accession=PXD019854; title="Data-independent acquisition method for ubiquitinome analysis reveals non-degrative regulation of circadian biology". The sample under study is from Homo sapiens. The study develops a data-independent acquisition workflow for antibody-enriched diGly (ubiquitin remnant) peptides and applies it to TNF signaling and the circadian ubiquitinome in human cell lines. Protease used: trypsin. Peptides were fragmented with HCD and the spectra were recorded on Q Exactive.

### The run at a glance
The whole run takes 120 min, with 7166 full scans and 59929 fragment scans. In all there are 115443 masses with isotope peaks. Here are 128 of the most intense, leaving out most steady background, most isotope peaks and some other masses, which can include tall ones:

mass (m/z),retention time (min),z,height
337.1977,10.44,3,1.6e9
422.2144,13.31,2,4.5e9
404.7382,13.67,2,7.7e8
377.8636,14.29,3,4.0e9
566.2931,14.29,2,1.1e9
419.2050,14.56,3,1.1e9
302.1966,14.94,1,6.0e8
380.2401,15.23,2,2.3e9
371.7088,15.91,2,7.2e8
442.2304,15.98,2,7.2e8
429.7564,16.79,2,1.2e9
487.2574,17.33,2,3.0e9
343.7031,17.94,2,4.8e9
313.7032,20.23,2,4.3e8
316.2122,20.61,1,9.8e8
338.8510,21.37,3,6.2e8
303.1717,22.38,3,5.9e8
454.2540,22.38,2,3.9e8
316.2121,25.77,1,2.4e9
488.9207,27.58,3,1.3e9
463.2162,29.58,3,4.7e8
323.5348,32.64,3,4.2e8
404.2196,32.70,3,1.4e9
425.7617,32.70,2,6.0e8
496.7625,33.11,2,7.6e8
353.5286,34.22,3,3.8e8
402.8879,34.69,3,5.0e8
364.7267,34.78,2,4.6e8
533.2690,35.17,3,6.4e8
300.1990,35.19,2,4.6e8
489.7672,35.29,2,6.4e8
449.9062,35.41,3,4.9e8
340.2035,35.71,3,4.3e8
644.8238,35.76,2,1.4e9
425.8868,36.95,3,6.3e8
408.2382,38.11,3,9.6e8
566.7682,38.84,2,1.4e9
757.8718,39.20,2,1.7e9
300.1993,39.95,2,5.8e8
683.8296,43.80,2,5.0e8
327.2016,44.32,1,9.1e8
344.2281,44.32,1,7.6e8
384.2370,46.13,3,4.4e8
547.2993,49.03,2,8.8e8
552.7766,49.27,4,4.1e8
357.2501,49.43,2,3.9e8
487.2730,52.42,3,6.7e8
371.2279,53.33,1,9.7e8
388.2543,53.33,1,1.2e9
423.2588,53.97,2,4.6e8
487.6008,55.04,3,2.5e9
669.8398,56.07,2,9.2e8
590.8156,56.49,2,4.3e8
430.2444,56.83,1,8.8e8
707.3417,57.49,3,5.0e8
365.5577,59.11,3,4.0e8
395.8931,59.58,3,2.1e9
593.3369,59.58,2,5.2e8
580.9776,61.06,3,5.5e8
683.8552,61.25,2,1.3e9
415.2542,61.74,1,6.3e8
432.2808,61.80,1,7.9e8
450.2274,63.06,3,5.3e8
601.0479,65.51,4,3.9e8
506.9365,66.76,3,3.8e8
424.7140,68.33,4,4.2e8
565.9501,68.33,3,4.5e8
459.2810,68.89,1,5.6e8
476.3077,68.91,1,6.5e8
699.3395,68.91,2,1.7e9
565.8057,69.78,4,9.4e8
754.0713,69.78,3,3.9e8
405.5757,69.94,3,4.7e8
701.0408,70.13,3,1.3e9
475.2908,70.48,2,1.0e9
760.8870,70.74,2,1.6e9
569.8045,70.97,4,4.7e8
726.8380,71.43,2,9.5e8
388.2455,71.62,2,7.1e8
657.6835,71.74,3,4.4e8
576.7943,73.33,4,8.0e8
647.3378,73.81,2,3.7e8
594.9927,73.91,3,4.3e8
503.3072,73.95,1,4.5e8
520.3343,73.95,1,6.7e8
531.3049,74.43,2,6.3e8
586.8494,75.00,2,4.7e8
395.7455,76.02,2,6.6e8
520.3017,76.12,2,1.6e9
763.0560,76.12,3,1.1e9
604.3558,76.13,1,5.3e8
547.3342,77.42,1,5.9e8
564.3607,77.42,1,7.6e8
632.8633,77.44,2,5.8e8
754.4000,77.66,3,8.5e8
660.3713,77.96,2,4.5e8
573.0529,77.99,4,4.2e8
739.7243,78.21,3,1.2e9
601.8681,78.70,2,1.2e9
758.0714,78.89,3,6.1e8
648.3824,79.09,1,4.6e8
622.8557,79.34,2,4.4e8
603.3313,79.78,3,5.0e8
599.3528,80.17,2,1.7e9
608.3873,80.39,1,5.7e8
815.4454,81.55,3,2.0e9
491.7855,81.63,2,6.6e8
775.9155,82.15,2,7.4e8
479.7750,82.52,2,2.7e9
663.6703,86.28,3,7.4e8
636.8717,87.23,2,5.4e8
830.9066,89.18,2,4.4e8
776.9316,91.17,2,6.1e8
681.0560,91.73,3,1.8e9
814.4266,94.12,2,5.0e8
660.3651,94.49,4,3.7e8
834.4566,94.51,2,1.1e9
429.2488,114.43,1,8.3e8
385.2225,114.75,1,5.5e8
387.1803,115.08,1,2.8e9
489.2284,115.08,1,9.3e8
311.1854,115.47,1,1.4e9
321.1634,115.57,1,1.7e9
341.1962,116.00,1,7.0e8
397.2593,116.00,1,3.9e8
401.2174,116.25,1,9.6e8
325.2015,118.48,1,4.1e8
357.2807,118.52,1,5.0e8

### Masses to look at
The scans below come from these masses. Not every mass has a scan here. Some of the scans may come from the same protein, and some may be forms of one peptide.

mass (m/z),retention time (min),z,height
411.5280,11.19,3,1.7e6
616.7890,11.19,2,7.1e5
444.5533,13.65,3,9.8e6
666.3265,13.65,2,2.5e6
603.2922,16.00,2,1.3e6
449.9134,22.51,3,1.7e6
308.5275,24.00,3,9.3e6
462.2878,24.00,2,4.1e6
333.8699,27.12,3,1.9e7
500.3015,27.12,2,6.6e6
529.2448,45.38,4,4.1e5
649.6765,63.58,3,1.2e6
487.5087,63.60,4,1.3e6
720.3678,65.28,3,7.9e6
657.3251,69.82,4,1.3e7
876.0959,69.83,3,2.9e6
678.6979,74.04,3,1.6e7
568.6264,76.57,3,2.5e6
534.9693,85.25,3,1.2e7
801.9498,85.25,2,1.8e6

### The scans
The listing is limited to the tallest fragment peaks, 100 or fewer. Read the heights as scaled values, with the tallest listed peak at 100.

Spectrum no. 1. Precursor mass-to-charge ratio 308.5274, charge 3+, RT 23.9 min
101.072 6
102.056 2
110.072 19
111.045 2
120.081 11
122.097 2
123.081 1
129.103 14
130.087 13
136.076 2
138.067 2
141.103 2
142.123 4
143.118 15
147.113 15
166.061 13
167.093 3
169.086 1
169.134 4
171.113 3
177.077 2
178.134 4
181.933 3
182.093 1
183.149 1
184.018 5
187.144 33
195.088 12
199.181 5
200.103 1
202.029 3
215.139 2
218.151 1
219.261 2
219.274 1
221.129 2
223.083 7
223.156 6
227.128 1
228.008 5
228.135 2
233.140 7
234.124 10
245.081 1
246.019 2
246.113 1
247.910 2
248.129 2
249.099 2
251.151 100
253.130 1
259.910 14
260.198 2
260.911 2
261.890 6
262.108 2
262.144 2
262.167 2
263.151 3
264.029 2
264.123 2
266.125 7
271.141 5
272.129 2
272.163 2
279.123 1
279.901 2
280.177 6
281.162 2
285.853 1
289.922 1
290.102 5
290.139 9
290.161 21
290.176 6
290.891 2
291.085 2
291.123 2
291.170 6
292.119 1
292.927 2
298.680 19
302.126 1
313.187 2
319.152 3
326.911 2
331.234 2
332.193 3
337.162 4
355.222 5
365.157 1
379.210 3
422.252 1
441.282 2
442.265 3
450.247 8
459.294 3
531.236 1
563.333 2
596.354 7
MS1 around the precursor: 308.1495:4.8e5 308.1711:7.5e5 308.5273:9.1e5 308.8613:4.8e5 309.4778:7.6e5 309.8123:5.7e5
Peak labels: a2 = 187.144, imm. H = 110.072, y5++ = 298.680, y1 = 147.113, y1-H2O = 129.103, y1-NH3 = 130.087, int. IHQA = 450.247, y5 = 596.354, imm. Q = 101.072, y6++ = 355.222, int. HQA = 337.162, y4-NH3 = 442.265, y4 = 459.294, int. IHQ = 379.210, y2 = 260.198, b2 = 215.139, y3 = 331.234, y4-H2O = 441.282, int. QAI = 313.187
Top hit: TIIHQAIK
Confidence: secure, 99%

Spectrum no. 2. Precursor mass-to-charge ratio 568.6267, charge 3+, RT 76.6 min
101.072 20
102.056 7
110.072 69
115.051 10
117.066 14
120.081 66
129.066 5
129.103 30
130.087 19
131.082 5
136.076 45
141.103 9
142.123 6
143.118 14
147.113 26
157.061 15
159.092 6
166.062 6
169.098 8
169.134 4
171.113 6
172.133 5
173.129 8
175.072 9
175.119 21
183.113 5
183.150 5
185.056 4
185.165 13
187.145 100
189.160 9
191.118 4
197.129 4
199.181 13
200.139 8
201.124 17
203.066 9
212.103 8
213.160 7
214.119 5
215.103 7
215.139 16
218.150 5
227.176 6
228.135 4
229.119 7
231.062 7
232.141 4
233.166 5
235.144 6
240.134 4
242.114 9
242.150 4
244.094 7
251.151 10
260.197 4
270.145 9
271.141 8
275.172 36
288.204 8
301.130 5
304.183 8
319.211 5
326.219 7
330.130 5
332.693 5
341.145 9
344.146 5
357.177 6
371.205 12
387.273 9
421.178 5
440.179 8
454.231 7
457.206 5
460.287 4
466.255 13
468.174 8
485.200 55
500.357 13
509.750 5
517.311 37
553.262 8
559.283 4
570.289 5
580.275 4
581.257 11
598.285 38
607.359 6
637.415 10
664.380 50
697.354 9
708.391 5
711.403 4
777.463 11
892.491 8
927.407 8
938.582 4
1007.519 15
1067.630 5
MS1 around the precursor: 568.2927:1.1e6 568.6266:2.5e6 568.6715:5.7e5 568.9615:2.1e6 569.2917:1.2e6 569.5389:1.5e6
Peak labels: no assignments
Top hit: no peptide assigned

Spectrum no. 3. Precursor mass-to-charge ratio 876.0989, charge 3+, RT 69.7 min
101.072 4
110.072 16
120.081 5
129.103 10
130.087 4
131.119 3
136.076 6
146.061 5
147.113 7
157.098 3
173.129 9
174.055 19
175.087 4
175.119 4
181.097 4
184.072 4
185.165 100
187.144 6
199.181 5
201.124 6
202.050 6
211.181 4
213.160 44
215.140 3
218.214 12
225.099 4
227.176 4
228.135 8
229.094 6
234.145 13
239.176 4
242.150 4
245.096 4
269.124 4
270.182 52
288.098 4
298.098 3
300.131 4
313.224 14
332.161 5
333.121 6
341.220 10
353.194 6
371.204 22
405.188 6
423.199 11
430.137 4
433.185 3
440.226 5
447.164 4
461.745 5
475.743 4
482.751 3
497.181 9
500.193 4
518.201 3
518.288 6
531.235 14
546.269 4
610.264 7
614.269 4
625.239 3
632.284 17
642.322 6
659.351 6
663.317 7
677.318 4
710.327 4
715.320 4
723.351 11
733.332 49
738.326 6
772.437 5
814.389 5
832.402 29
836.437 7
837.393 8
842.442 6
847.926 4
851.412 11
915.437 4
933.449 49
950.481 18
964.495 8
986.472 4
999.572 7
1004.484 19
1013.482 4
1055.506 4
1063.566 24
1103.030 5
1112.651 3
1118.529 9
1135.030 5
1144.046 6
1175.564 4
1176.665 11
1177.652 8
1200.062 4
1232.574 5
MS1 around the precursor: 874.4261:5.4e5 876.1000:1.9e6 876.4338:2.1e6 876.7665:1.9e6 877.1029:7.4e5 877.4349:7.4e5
Peak labels: a2 = 185.165, b3 = 270.182, y6 = 733.332, y8 = 933.449, b2 = 213.160, y7 = 832.402, b10 = 1063.566, y3 = 371.204, y9 = 1004.484, b9 = 950.481, y5 = 632.284, imm. H = 110.072, a4 = 313.224, y4 = 531.235, y2 = 234.145, int. PM[Oxidation]HDLL = 723.351, y1-H2O = 129.103, b4 = 341.220, int. TV-CO = 173.129, y10 = 1118.529, int. PM[Oxidation]HD = 497.181, int. VGA = 228.135, b8 = 837.393, int. PM[Oxidation]HDL = 610.264, y1 = 147.113, int. TV = 201.124, int. NN = 229.094, int. W[Dioxidation]N = 333.121, y3-H2O = 353.194, y7-H2O = 814.389, y19-NH3++ = 1135.030, y11 = 1232.574, int. LW[Dioxidation] = 332.161, int. LL-CO = 199.181, y8-H2O = 915.437, int. HS = 225.099, y9-H2O = 986.472, int. PM[Oxidation] = 245.096, int. TTC[Carbamidomethyl]H = 500.193, y5-H2O = 614.269, b9++ = 475.743, int. W[Dioxidation]NN = 447.164, int. LL = 227.176, y6-H2O = 715.320, int. NNA = 300.131, y1-NH3 = 130.087, int. W[Dioxidation]NNA = 518.201, int. C[Carbamidomethyl]H = 298.098, b11-CH4SO = 1112.651, int. VG = 157.098
Top hit: IVGAPM[Oxidation]HDLLLW[Dioxidation]NNATVTTC[Carbamidomethyl]HSK
Confidence: probable, 85%

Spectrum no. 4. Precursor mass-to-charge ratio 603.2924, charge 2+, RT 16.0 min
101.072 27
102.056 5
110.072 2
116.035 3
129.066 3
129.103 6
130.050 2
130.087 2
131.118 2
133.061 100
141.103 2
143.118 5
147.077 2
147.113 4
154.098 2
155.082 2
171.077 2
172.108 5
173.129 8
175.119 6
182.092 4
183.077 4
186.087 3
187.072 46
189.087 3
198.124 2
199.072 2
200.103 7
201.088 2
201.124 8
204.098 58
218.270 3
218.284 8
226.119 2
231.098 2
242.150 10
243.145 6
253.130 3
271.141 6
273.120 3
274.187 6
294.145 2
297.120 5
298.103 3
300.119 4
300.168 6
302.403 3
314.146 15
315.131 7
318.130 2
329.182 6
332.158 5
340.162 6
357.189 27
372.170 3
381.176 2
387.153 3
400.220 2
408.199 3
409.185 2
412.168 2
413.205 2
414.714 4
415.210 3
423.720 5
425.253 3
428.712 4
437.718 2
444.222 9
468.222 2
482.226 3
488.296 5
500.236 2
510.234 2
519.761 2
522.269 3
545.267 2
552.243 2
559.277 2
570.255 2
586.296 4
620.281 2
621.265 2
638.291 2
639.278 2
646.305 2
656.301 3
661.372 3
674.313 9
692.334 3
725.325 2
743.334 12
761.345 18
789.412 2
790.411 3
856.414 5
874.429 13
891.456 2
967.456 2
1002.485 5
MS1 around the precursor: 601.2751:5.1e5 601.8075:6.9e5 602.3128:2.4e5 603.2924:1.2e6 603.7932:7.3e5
Peak labels: y1 = 133.061, y2 = 204.098, y2-NH3 = 187.072, imm. Q = 101.072, b2 = 357.189, b6 = 761.345, y3-H2O = 314.146, b7 = 874.429, b6-H2O = 743.334, int. LQ = 242.150, b3 = 444.222, b5 = 674.313, int. SL-CO = 173.129, int. SL = 201.124, y3-NH3 = 315.131, int. QA = 200.103, b2-NH3 = 340.162, int. SLQ = 329.182, y3 = 332.158, imm. E = 102.056, b8 = 1002.485, b7-H2O = 856.414, int. QA-CO = 172.108, int. STE-H2O = 300.119, b7-H2O++ = 428.712, y2-H2O = 186.087, b5-H2O = 656.301, b6-H2O++ = 372.170, y1-NH3 = 116.035, int. ST = 189.087, b7++ = 437.718, int. TE = 231.098, int. STE = 318.130, int. SLQA = 400.220, b4 = 545.267, int. ST-H2O = 171.077, b6++ = 381.176
Top hit: NK[GG]STESLQAN
Confidence: secure, 98%

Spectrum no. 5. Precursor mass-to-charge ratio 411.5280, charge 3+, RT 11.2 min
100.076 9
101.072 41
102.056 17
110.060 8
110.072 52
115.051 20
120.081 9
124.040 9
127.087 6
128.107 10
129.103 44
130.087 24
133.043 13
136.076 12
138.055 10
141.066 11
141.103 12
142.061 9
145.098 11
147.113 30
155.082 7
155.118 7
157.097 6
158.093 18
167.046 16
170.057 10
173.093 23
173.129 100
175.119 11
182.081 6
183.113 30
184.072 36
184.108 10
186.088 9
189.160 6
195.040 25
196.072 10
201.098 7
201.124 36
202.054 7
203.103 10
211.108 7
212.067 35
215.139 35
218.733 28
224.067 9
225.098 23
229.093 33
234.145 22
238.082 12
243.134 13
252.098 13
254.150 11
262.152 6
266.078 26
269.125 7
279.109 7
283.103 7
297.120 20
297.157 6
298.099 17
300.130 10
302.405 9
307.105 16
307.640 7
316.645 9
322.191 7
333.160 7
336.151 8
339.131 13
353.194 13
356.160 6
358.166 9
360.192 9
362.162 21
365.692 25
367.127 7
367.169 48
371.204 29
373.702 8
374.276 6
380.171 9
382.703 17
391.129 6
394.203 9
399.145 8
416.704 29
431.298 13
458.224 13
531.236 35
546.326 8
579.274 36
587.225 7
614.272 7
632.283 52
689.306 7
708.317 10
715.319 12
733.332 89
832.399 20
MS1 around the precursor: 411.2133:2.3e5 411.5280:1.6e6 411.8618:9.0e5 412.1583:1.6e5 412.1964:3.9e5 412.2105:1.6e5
Relative to scan 3, the neutral mass is about 1393.71 Da lighter. Recurring here: scan 3's y1, y2, y3, y4, y5, y6 and y7.
Peak labels: y6 = 733.332, y5 = 632.283, imm. H = 110.072, y6++ = 367.169, y1-H2O = 129.103, b2-NH3 = 212.067, y4 = 531.236, b2 = 229.093, y1 = 147.113, y3 = 371.204, y7++ = 416.704, y1-NH3 = 130.087, y2 = 234.145, y7 = 832.399, y8-H2O++ = 458.224, y3-H2O = 353.194, imm. C(cam) = 133.043, y6-H2O = 715.319, b3 = 300.130, y5++ = 316.645, y6-H2O++ = 358.166, int. TC[Carbamidomethyl]H = 399.145, y5-H2O = 614.272, y5-H2O++ = 307.640, a2 = 201.098, b3-NH3 = 283.103
Top hit: NNATVTTC[Carbamidomethyl]HSK
Confidence: secure, 99%

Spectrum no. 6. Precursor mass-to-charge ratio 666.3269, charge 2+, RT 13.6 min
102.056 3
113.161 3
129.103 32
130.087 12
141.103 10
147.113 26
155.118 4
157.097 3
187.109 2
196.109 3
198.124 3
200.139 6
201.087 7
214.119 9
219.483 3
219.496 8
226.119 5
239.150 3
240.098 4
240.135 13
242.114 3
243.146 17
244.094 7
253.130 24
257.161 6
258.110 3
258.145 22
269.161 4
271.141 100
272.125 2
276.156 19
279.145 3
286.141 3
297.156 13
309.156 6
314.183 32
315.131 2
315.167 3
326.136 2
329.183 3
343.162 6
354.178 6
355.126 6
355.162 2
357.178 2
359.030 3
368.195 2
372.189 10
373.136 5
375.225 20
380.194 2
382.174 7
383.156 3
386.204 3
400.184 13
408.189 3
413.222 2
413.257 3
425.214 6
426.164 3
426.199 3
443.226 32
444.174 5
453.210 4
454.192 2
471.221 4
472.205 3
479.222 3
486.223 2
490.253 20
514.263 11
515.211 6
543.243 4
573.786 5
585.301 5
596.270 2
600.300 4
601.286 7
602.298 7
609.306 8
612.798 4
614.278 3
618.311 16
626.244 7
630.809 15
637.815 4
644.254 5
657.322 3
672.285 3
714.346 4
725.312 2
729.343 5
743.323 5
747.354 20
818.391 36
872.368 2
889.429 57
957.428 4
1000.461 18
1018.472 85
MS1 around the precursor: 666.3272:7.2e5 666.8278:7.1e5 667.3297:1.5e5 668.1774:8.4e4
Peak labels: y9 = 1018.472, y8 = 889.429, y7 = 818.391, b2 = 314.183, b3 = 443.226, y1-H2O = 129.103, y1 = 147.113, y2-H2O = 258.145, y3 = 375.225, y4 = 490.253, y6 = 747.354, y2 = 276.156, y9-H2O = 1000.461, y5 = 618.311, y10++ = 630.809, int. AAEQ = 400.184, b2-NH3 = 297.156, y1-NH3 = 130.087, b4 = 514.263, int. K[GG]E = 372.189, int. EA = 201.087, int. QD = 244.094, y5-NH3 = 601.286, int. EQD-H2O = 355.126, int. QDV = 343.162, int. K[GG]E-H2O = 354.178, b3-H2O = 425.214, int. AEQD = 444.174, int. EQD = 373.136, y6-H2O = 729.343, b5 = 585.301, y5-H2O = 600.300, b6 = 714.346, b8 = 957.428, int. EQ-H2O = 240.098, precursor-H2O++ = 657.322, b3-NH3 = 426.199, imm. E = 102.056, int. EQ = 258.110, int. EQDV = 472.205, b8++ = 479.222, int. EAA = 272.125
Top hit: AK[GG]EAAEQDVEK
Confidence: secure, 99%

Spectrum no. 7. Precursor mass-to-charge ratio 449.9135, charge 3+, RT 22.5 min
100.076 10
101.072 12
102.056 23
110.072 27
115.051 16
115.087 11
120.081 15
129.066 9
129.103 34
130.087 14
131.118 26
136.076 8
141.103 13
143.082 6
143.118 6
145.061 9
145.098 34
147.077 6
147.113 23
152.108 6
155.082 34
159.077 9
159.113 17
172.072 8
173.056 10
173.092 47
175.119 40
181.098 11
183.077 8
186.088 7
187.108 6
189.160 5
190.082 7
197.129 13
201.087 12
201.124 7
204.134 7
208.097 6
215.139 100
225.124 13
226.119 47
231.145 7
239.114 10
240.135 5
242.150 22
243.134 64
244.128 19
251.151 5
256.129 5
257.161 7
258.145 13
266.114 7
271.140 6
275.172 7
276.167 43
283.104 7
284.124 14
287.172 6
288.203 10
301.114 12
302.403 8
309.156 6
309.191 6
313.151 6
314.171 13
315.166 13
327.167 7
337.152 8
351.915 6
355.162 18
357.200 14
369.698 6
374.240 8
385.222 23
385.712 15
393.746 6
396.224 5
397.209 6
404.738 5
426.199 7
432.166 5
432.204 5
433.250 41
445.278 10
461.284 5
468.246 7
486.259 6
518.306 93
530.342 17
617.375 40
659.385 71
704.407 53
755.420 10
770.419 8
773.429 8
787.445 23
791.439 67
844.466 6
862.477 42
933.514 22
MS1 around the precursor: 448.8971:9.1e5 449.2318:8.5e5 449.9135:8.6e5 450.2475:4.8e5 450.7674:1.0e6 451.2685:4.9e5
Peak labels: a2 = 215.139, y3 = 518.306, y6 = 791.439, b2 = 243.134, y5 = 704.407, int. ATA-H2O = 226.119, y2 = 276.167, y7 = 862.477, y4 = 617.375, y1 = 175.119, imm. E = 102.056, y8 = 933.514, int. ATA = 244.128, b3 = 314.171, int. ATAA = 315.166, b2-H2O = 225.124, y6-H2O = 773.429, b5-H2O = 468.246, y7-H2O = 844.466, y4++ = 309.191, b5 = 486.259, b4-H2O = 397.209, y6++ = 396.224
Top hit: LEATAASSVK[GG]TR
Confidence: secure, 99%

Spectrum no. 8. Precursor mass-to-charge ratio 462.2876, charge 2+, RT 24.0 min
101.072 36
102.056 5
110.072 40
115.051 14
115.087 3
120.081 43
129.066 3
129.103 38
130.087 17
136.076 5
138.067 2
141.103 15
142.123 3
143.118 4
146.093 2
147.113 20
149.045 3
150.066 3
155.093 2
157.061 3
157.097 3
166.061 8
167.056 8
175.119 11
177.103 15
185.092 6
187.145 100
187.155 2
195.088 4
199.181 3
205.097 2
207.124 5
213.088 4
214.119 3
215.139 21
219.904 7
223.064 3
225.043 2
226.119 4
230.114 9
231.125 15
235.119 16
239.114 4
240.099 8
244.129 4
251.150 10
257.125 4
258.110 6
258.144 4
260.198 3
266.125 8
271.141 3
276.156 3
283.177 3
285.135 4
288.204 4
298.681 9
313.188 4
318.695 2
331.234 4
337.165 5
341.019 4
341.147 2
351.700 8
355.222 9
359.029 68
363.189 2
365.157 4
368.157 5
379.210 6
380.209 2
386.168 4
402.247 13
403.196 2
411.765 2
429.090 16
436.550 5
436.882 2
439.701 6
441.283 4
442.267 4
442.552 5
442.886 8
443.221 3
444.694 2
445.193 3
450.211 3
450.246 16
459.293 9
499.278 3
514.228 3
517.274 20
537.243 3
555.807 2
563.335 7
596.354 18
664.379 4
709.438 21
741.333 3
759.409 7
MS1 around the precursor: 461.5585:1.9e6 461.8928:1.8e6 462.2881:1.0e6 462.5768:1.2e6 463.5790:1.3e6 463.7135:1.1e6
The same neutral mass as scan 1, at another charge and at about the same time. Shared peaks include that scan's b2, y1, y2, y3, y4, y5, y5++ and y6++.
Peak labels: a2 = 187.145, imm. H = 110.072, y1-H2O = 129.103, imm. Q = 101.072, y6 = 709.438, b2 = 215.139, y1 = 147.113, y5 = 596.354, y1-NH3 = 130.087, int. IHQA = 450.246, y6++ = 355.222, y4 = 459.293, y5++ = 298.681, int. IHQ = 379.210, int. HQA = 337.165, b6 = 664.379, y4-NH3 = 442.267, y4-H2O = 441.283, y3 = 331.234, int. QAI = 313.188, y2 = 260.198, y7++ = 411.765
Top hit: TIIHQAIK
Confidence: secure, 99%

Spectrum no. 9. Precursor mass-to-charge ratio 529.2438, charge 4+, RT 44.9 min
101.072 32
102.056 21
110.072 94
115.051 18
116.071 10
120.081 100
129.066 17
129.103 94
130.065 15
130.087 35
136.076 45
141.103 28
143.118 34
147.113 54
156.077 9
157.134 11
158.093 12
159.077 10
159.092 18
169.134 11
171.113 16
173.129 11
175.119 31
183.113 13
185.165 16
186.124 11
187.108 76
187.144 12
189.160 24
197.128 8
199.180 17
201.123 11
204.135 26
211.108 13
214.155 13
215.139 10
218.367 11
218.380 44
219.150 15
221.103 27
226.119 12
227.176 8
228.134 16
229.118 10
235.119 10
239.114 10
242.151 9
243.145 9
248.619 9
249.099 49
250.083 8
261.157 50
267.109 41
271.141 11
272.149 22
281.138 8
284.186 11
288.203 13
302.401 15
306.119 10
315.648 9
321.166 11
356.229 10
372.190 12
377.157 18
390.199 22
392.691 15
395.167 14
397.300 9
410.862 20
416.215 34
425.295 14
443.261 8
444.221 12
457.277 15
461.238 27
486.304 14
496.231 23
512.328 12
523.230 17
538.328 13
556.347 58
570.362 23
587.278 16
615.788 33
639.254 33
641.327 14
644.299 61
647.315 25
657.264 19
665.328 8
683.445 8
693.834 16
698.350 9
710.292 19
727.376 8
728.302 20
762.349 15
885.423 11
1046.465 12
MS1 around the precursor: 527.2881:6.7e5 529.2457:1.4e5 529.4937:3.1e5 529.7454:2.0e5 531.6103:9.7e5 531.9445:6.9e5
Peak labels: imm. F = 120.081, imm. H = 110.072, y1-H2O = 129.103, y2-NH3 = 187.108, y10++ = 644.299, y1 = 147.113, y3 = 261.157, b2-H2O = 249.099, b2 = 267.109, y1-NH3 = 130.087, int. AV-CO = 143.118, b6-H2O = 639.254, int. GA-CO = 101.072, y5 = 461.238, y2 = 204.135, y6 = 647.315, int. THWA = 496.231, y4 = 390.199, a1 = 102.056, b7 = 728.302, b7-H2O = 710.292, b6 = 657.264, b4-H2O = 377.157, imm. W = 159.092, int. GG = 115.051, y9++ = 523.230, int. GA = 129.066, int. AV = 171.113, y11++ = 693.834, y7++ = 392.691, b4 = 395.167, y4-H2O = 372.190, y2-H2O = 186.124, y8 = 885.423, b3-H2O = 306.119, a2 = 239.114, y3-H2O = 243.145, y6-NH3++ = 315.648
Top hit: EHGAFDAVK[GG]C[Carbamidomethyl]THWAEGGK
Confidence: secure, 99%

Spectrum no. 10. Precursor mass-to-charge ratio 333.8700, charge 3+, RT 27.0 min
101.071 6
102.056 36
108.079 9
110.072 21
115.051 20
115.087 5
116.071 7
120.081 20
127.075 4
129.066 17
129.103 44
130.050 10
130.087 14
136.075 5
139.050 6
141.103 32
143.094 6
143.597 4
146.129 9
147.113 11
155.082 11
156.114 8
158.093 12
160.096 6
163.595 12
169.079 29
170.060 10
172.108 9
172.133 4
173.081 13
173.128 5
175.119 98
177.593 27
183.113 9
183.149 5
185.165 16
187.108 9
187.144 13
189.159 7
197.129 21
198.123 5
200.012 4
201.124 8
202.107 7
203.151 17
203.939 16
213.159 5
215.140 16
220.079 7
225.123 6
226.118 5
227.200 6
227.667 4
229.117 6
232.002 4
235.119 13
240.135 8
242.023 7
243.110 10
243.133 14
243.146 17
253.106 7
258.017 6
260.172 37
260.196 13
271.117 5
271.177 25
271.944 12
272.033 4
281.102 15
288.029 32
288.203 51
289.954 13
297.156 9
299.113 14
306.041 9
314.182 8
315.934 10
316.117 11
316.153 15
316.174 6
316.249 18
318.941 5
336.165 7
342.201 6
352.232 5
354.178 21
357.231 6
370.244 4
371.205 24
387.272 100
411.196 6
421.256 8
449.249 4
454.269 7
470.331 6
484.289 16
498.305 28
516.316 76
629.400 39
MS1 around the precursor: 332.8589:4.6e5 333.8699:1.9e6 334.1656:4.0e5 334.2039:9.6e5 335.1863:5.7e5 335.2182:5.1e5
Peak labels: y3 = 387.272, y1 = 175.119, y4 = 516.316, y2 = 288.203, y5 = 629.400, imm. E = 102.056, y4-H2O = 498.305, b2-NH3++ = 177.593, y2-NH3 = 271.177, b2 = 371.205, b2-NH3 = 354.178, b3 = 484.289, y1-NH3 = 158.093, a1 = 101.071, int. IEV = 342.201, y3-NH3 = 370.244
Top hit: QK[GG]IEVIR
Confidence: secure, 98%

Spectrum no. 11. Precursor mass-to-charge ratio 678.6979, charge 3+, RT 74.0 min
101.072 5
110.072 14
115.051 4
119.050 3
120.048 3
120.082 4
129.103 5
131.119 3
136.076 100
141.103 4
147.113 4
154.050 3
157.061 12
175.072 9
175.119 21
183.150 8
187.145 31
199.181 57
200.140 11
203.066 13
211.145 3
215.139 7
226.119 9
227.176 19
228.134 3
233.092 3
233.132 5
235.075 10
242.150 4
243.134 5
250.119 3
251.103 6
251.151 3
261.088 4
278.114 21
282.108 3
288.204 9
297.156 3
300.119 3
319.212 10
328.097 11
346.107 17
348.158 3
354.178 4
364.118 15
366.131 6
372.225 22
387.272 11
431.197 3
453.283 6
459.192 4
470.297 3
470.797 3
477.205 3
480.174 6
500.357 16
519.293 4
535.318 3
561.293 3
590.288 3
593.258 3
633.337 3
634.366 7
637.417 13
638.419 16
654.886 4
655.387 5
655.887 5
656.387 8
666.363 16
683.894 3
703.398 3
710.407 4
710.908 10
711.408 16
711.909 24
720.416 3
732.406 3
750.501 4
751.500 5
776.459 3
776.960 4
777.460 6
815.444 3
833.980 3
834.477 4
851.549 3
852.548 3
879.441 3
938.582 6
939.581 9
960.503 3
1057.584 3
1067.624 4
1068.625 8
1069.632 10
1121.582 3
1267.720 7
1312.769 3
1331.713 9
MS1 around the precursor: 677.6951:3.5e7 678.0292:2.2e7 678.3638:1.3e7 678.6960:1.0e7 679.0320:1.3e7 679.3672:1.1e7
Peak labels: a2 = 199.181, y3 = 372.225, b2 = 227.176, y10++ = 666.363, y10 = 1331.713, y10-CH4SO++ = 634.366, y10-CH4SO = 1267.720, imm. Q = 101.072, y1-H2O = 129.103, y4 = 519.293, y1 = 147.113, imm. F = 120.082, y8 = 1121.582, y7 = 879.441, y5 = 633.337, y6 = 732.406, y7-CH4SO = 815.444, y8++ = 561.293, b5 = 590.288, y8-CH4SO = 1057.584
Top hit: LLESM[Oxidation]IPIK[GG]M[Oxidation]VNFPQK
Confidence: secure, 99%

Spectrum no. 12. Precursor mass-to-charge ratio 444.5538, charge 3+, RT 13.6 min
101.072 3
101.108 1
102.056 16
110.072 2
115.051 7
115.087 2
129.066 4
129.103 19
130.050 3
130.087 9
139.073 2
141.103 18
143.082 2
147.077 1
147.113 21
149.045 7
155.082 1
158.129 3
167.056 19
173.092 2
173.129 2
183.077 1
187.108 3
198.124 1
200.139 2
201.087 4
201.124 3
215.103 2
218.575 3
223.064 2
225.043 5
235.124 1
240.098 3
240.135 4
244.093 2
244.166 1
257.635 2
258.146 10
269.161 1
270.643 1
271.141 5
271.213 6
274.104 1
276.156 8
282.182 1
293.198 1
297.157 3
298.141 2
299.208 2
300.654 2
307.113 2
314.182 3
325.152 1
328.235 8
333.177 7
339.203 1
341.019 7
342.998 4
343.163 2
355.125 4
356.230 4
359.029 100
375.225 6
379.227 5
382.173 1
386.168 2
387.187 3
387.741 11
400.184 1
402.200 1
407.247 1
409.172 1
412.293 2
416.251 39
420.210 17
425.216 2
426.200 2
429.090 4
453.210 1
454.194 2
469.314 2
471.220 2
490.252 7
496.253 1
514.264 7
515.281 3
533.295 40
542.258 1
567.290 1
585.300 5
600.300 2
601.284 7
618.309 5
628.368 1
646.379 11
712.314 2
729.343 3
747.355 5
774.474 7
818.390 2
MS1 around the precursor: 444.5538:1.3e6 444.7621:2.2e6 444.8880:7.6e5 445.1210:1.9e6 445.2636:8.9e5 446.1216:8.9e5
Same neutral mass as scan 6, at another charge and at about the same time. Recurring here: scan 6's b5, y1, y2, y3, y4, y5, y6 and y7.
Peak labels: y1 = 147.113, y1-H2O = 129.103, imm. E = 102.056, y2-H2O = 258.146, y1-NH3 = 130.087, y2 = 276.156, y4 = 490.252, b4 = 514.264, y5-NH3 = 601.284, y3 = 375.225, y5 = 618.309, b5 = 585.300, y6 = 747.355, imm. Q = 101.072, b2 = 314.182, y6-H2O = 729.343, b2-NH3 = 297.157, y5-H2O = 600.300, y7 = 818.390, b3-H2O = 425.216, b4++ = 257.635, b3-NH3 = 426.200, y5-H2O++ = 300.654, b4-H2O = 496.253, imm. K = 101.108, b5-H2O = 567.290
Top hit: AK[GG]EAAEQDVEK
Confidence: secure, 99%

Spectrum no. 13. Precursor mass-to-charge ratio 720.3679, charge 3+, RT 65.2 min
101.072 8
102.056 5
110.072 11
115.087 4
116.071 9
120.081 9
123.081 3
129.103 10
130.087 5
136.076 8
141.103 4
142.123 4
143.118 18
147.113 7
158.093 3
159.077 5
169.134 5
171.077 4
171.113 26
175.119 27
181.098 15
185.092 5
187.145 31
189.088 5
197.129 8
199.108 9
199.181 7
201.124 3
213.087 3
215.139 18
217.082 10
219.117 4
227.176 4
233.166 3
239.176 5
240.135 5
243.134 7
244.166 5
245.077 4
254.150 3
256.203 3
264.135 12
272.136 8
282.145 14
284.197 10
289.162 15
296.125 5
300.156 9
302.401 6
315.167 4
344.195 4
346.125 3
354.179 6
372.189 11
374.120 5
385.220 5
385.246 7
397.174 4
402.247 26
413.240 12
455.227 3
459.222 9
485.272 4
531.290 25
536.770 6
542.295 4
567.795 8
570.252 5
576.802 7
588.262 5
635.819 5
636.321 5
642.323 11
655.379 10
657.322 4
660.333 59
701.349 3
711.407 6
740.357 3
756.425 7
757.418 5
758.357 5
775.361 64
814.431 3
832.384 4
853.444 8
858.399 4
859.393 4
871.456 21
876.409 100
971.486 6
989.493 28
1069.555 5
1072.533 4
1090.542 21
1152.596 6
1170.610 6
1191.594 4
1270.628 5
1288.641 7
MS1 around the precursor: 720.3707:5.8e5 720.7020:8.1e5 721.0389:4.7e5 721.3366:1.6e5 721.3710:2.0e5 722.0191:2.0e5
Peak labels: y7 = 876.409, y6 = 775.361, y5 = 660.333, int. TL-CO = 187.145, y8 = 989.493, y1 = 175.119, b2 = 171.113, y3 = 402.247, y4 = 531.290, b7 = 871.456, y9 = 1090.542, a2 = 143.118, int. TL = 215.139, y2 = 289.162, int. PT-H2O = 181.098, int. GIE-H2O = 282.145, b4 = 413.240, y5-H2O = 642.323, int. EK[GG] = 372.189, b5 = 655.379, b3 = 284.197, int. TD = 217.082, int. K[GG]TD = 459.222, int. PT = 199.108, int. GIE = 300.156, int. TL-H2O = 197.129, y2-NH3 = 272.136, b7-H2O = 853.444, b10-H2O++ = 576.802, y11 = 1288.641, a4 = 385.246, b6 = 756.425, int. IE = 243.134, int. EK[GG]-H2O = 354.179, y9-H2O++ = 536.770, b10-H2O = 1152.596, b10 = 1170.610, y8-H2O = 971.486, int. TD-CO = 189.088, int. DP-CO = 185.092, int. DEE = 374.120, y11-H2O++ M+1 = 636.321, b9 = 1069.555, int. EK[GG]TD = 588.262, y11-H2O = 1270.628, y11-H2O++ = 635.819, y3-NH3 = 385.220, imm. E = 102.056, y9-H2O = 1072.533, int. DE = 245.077, y7-H2O = 858.399, int. IEK[GG] = 485.272, y10 = 1191.594, int. GIEK[GG] = 542.295, int. K[GG]T = 344.195, y1-NH3 = 158.093, int. DP = 213.087, int. TDE = 346.125, a3 = 256.203
Top hit: LGIEK[GG]TDPTTLTDEEINR
Confidence: secure, 99%

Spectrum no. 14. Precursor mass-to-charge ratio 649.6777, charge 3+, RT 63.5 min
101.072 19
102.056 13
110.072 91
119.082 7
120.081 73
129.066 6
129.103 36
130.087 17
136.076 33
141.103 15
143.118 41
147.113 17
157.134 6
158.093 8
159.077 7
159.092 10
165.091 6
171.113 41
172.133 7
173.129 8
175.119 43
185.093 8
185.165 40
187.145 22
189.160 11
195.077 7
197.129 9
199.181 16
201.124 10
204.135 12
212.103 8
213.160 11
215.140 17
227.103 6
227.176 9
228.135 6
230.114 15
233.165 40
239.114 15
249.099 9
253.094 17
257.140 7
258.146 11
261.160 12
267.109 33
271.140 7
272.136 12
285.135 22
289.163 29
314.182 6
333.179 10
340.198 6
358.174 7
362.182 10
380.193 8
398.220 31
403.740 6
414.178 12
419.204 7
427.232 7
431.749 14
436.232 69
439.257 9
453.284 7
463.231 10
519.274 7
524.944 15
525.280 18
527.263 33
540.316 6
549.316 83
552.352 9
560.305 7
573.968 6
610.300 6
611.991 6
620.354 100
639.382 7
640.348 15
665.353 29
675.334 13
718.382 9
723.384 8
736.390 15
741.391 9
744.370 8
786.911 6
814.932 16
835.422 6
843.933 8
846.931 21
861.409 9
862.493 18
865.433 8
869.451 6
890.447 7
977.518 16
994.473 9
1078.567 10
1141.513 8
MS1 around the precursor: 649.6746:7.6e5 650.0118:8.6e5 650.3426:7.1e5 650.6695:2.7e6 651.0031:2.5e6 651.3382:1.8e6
Peak labels: y5 = 620.354, imm. H = 110.072, y4 = 549.316, imm. F = 120.081, y3 = 436.232, y1 = 175.119, a2 = 233.165, int. HE = 267.109, b4 = 527.263, b3 = 398.220, y2 = 289.163, int. FH = 285.135, int. LT-CO = 187.145, imm. Q = 101.072, y6 = 862.493, int. LT = 215.140, y7 = 977.518, b5 = 640.348, int. TQ = 230.114, int. HE-CO = 239.114, y6++ = 431.749, imm. E = 102.056, y2-NH3 = 272.136, b2 = 261.160, int. FHE = 414.178, y8 = 1078.567, int. HEL-H2O = 362.182, b6 = 741.391, int. LT-H2O = 197.129, int. HE-H2O = 249.099, b6-H2O = 723.384, int. TQ-H2O = 212.103, y13++ = 843.933, int. HEL = 380.193, y1-NH3 = 158.093, int. FH-CO = 257.140, int. DK[GG] = 358.174, y3-NH3 = 419.204, y13-NH3++ = 835.422, b7 = 869.451, int. K[GG]A = 314.182
Top hit: IFHELTQTDK[GG]ALFNR
Confidence: secure, 99%

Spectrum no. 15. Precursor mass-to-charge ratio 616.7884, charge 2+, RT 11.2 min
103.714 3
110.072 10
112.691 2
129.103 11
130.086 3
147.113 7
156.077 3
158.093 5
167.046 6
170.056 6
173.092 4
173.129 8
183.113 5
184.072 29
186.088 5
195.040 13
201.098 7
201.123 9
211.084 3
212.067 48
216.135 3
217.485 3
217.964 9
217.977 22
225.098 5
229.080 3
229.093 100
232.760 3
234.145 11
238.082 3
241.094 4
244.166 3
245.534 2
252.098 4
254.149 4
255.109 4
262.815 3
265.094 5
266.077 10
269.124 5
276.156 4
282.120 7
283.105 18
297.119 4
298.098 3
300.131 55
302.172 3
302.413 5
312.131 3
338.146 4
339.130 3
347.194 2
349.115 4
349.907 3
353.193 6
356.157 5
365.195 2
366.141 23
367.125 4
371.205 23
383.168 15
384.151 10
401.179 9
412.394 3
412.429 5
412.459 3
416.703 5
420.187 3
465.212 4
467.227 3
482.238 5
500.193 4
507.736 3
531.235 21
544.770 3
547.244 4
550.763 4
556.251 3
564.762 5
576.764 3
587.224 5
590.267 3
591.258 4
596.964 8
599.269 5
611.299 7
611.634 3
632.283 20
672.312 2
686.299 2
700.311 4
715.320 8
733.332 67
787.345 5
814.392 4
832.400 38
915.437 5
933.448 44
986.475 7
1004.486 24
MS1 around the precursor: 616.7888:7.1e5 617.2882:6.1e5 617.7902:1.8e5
The same neutral mass as scan 5, in a different charge state and at about the same time. Shared peaks include scan 5's y1, y2, y3, y4, y5, y6, y7 and y7++.
Peak labels: b2 = 229.093, y6 = 733.332, b3 = 300.131, b2-NH3 = 212.067, y8 = 933.448, y7 = 832.400, y9 = 1004.486, y3 = 371.205, y4 = 531.235, y5 = 632.283, b3-NH3 = 283.105, b4-H2O = 383.168, y1-H2O = 129.103, y2 = 234.145, b4-NH3 = 384.151, imm. H = 110.072, b4 = 401.179, int. TV = 201.123, y6-H2O = 715.320, int. TV-CO = 173.129, b3-H2O = 282.120, y1 = 147.113, a2 = 201.098, y9-H2O = 986.475, y3-H2O = 353.193, b5-H2O = 482.238, int. NA-CO = 158.093, int. TV-H2O = 183.113, int. NA = 186.088, y8-H2O = 915.437, y7++ = 416.703, int. HS = 225.098, int. AT = 173.092, int. TTC[Carbamidomethyl]H = 500.193, y7-H2O = 814.392, y10-H2O++ = 550.763, y1-NH3 = 130.086, int. C[Carbamidomethyl]H = 298.098, b2-H2O = 211.084, y2-H2O = 216.135, y8++ = 467.227, int. TVT = 302.172
Top hit: NNATVTTC[Carbamidomethyl]HSK
Confidence: secure, 99%

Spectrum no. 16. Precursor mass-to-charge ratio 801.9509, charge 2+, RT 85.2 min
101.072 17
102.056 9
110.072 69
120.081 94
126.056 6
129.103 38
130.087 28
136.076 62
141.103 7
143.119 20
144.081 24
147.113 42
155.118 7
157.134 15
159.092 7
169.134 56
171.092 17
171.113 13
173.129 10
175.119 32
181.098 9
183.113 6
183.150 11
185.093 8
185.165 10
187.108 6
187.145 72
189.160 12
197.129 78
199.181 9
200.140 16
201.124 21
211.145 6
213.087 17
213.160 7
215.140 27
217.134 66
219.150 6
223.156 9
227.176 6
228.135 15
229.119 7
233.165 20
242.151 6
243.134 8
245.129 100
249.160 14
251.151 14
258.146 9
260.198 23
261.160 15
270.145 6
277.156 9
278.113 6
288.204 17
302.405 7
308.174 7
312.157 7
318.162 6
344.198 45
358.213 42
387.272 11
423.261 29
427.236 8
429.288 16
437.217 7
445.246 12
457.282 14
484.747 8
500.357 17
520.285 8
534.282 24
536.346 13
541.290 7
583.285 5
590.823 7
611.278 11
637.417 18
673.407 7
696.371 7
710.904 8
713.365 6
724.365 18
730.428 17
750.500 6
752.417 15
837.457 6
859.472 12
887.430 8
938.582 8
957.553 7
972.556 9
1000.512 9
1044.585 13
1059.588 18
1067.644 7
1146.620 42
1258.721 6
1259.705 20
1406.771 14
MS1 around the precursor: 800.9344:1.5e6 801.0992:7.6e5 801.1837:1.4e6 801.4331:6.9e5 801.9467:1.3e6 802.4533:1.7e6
Peak labels: int. PF = 245.129, imm. F = 120.081, b2 = 197.129, imm. H = 110.072, int. PF-CO = 217.134, imm. Y = 136.076, a2 = 169.134, b3 = 344.198, y10 = 1146.620, y1 = 147.113, int. PFL = 358.213, y1-H2O = 129.103, y3 = 423.261, y1-NH3 = 130.087, int. LE-CO = 215.140, b10++ = 534.282, y2 = 260.198, int. LS = 201.124, y11 = 1259.705, int. FL-CO = 233.165, y9 = 1059.588, y6 = 730.428, a4 = 429.288, y13++ = 752.417, int. FL = 261.160, b4 = 457.282, y12 = 1406.771, int. HI = 251.151, int. IY-CO = 249.160, y4 = 536.346, int. PFLS = 445.246, y7 = 859.472, int. LS-CO = 173.129, y8 = 972.556, int. IY = 277.156, imm. E = 102.056, int. HI-CO = 223.156, int. LE = 243.134, y5 = 673.407, int. LEGH = 437.217, int. GHI = 308.174, b11++ = 590.823, int. LS-H2O = 183.113
Top hit: VPFLSSLEGHIYLK
Confidence: secure, 99%

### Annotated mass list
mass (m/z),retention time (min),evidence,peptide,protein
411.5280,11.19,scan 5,NNATVTTC[Carbamidomethyl]HSK,MTHFD1
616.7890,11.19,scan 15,NNATVTTC[Carbamidomethyl]HSK,MTHFD1
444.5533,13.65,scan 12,AK[GG]EAAEQDVEK,RPL13
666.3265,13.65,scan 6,AK[GG]EAAEQDVEK,RPL13
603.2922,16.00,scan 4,NK[GG]STESLQAN,RPL13
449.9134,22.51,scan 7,LEATAASSVK[GG]TR,ANLN
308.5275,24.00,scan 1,TIIHQAIK,PUS7
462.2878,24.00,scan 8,TIIHQAIK,PUS7
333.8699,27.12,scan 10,QK[GG]IEVIR,ANLN
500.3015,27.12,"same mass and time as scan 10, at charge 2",QK[GG]IEVIR,ANLN
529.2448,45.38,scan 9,EHGAFDAVK[GG]C[Carbamidomethyl]THWAEGGK,MTHFD1
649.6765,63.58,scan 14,IFHELTQTDK[GG]ALFNR,MTHFD1
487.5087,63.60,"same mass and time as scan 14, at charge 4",IFHELTQTDK[GG]ALFNR,MTHFD1
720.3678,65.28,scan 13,LGIEK[GG]TDPTTLTDEEINR,MTHFD1
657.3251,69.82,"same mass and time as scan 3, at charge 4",IVGAPM[Oxidation]HDLLLW[Dioxidation]NNATVTTC[Carbamidomethyl]HSK,MTHFD1
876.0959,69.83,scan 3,IVGAPM[Oxidation]HDLLLW[Dioxidation]NNATVTTC[Carbamidomethyl]HSK,MTHFD1
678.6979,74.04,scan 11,LLESM[Oxidation]IPIK[GG]M[Oxidation]VNFPQK,YIPF3
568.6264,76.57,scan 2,no label,-
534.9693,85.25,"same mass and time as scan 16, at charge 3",VPFLSSLEGHIYLK,ANLN
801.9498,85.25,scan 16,VPFLSSLEGHIYLK,ANLN

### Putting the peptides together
- Scans 3, 5, 9, 13, 14 and 15: 5 peptides of C-1-tetrahydrofolate synthase, cytoplasmic (MTHFD1, P11586). These scans cover residues 176-198, 464-478, 500-517 and 776-793 of its 935 residues.
- Scans 4, 6 and 12: 2 peptides of Large ribosomal subunit protein eL13 (RPL13, P26373). These scans cover residues 104-113 and 199-209 of its 211 residues.
- Scans 7, 10 and 16: 3 peptides of Anillin (ANLN, Q9NQW6). These scans cover residues 134-145, 542-548 and 962-975 of its 1124 residues.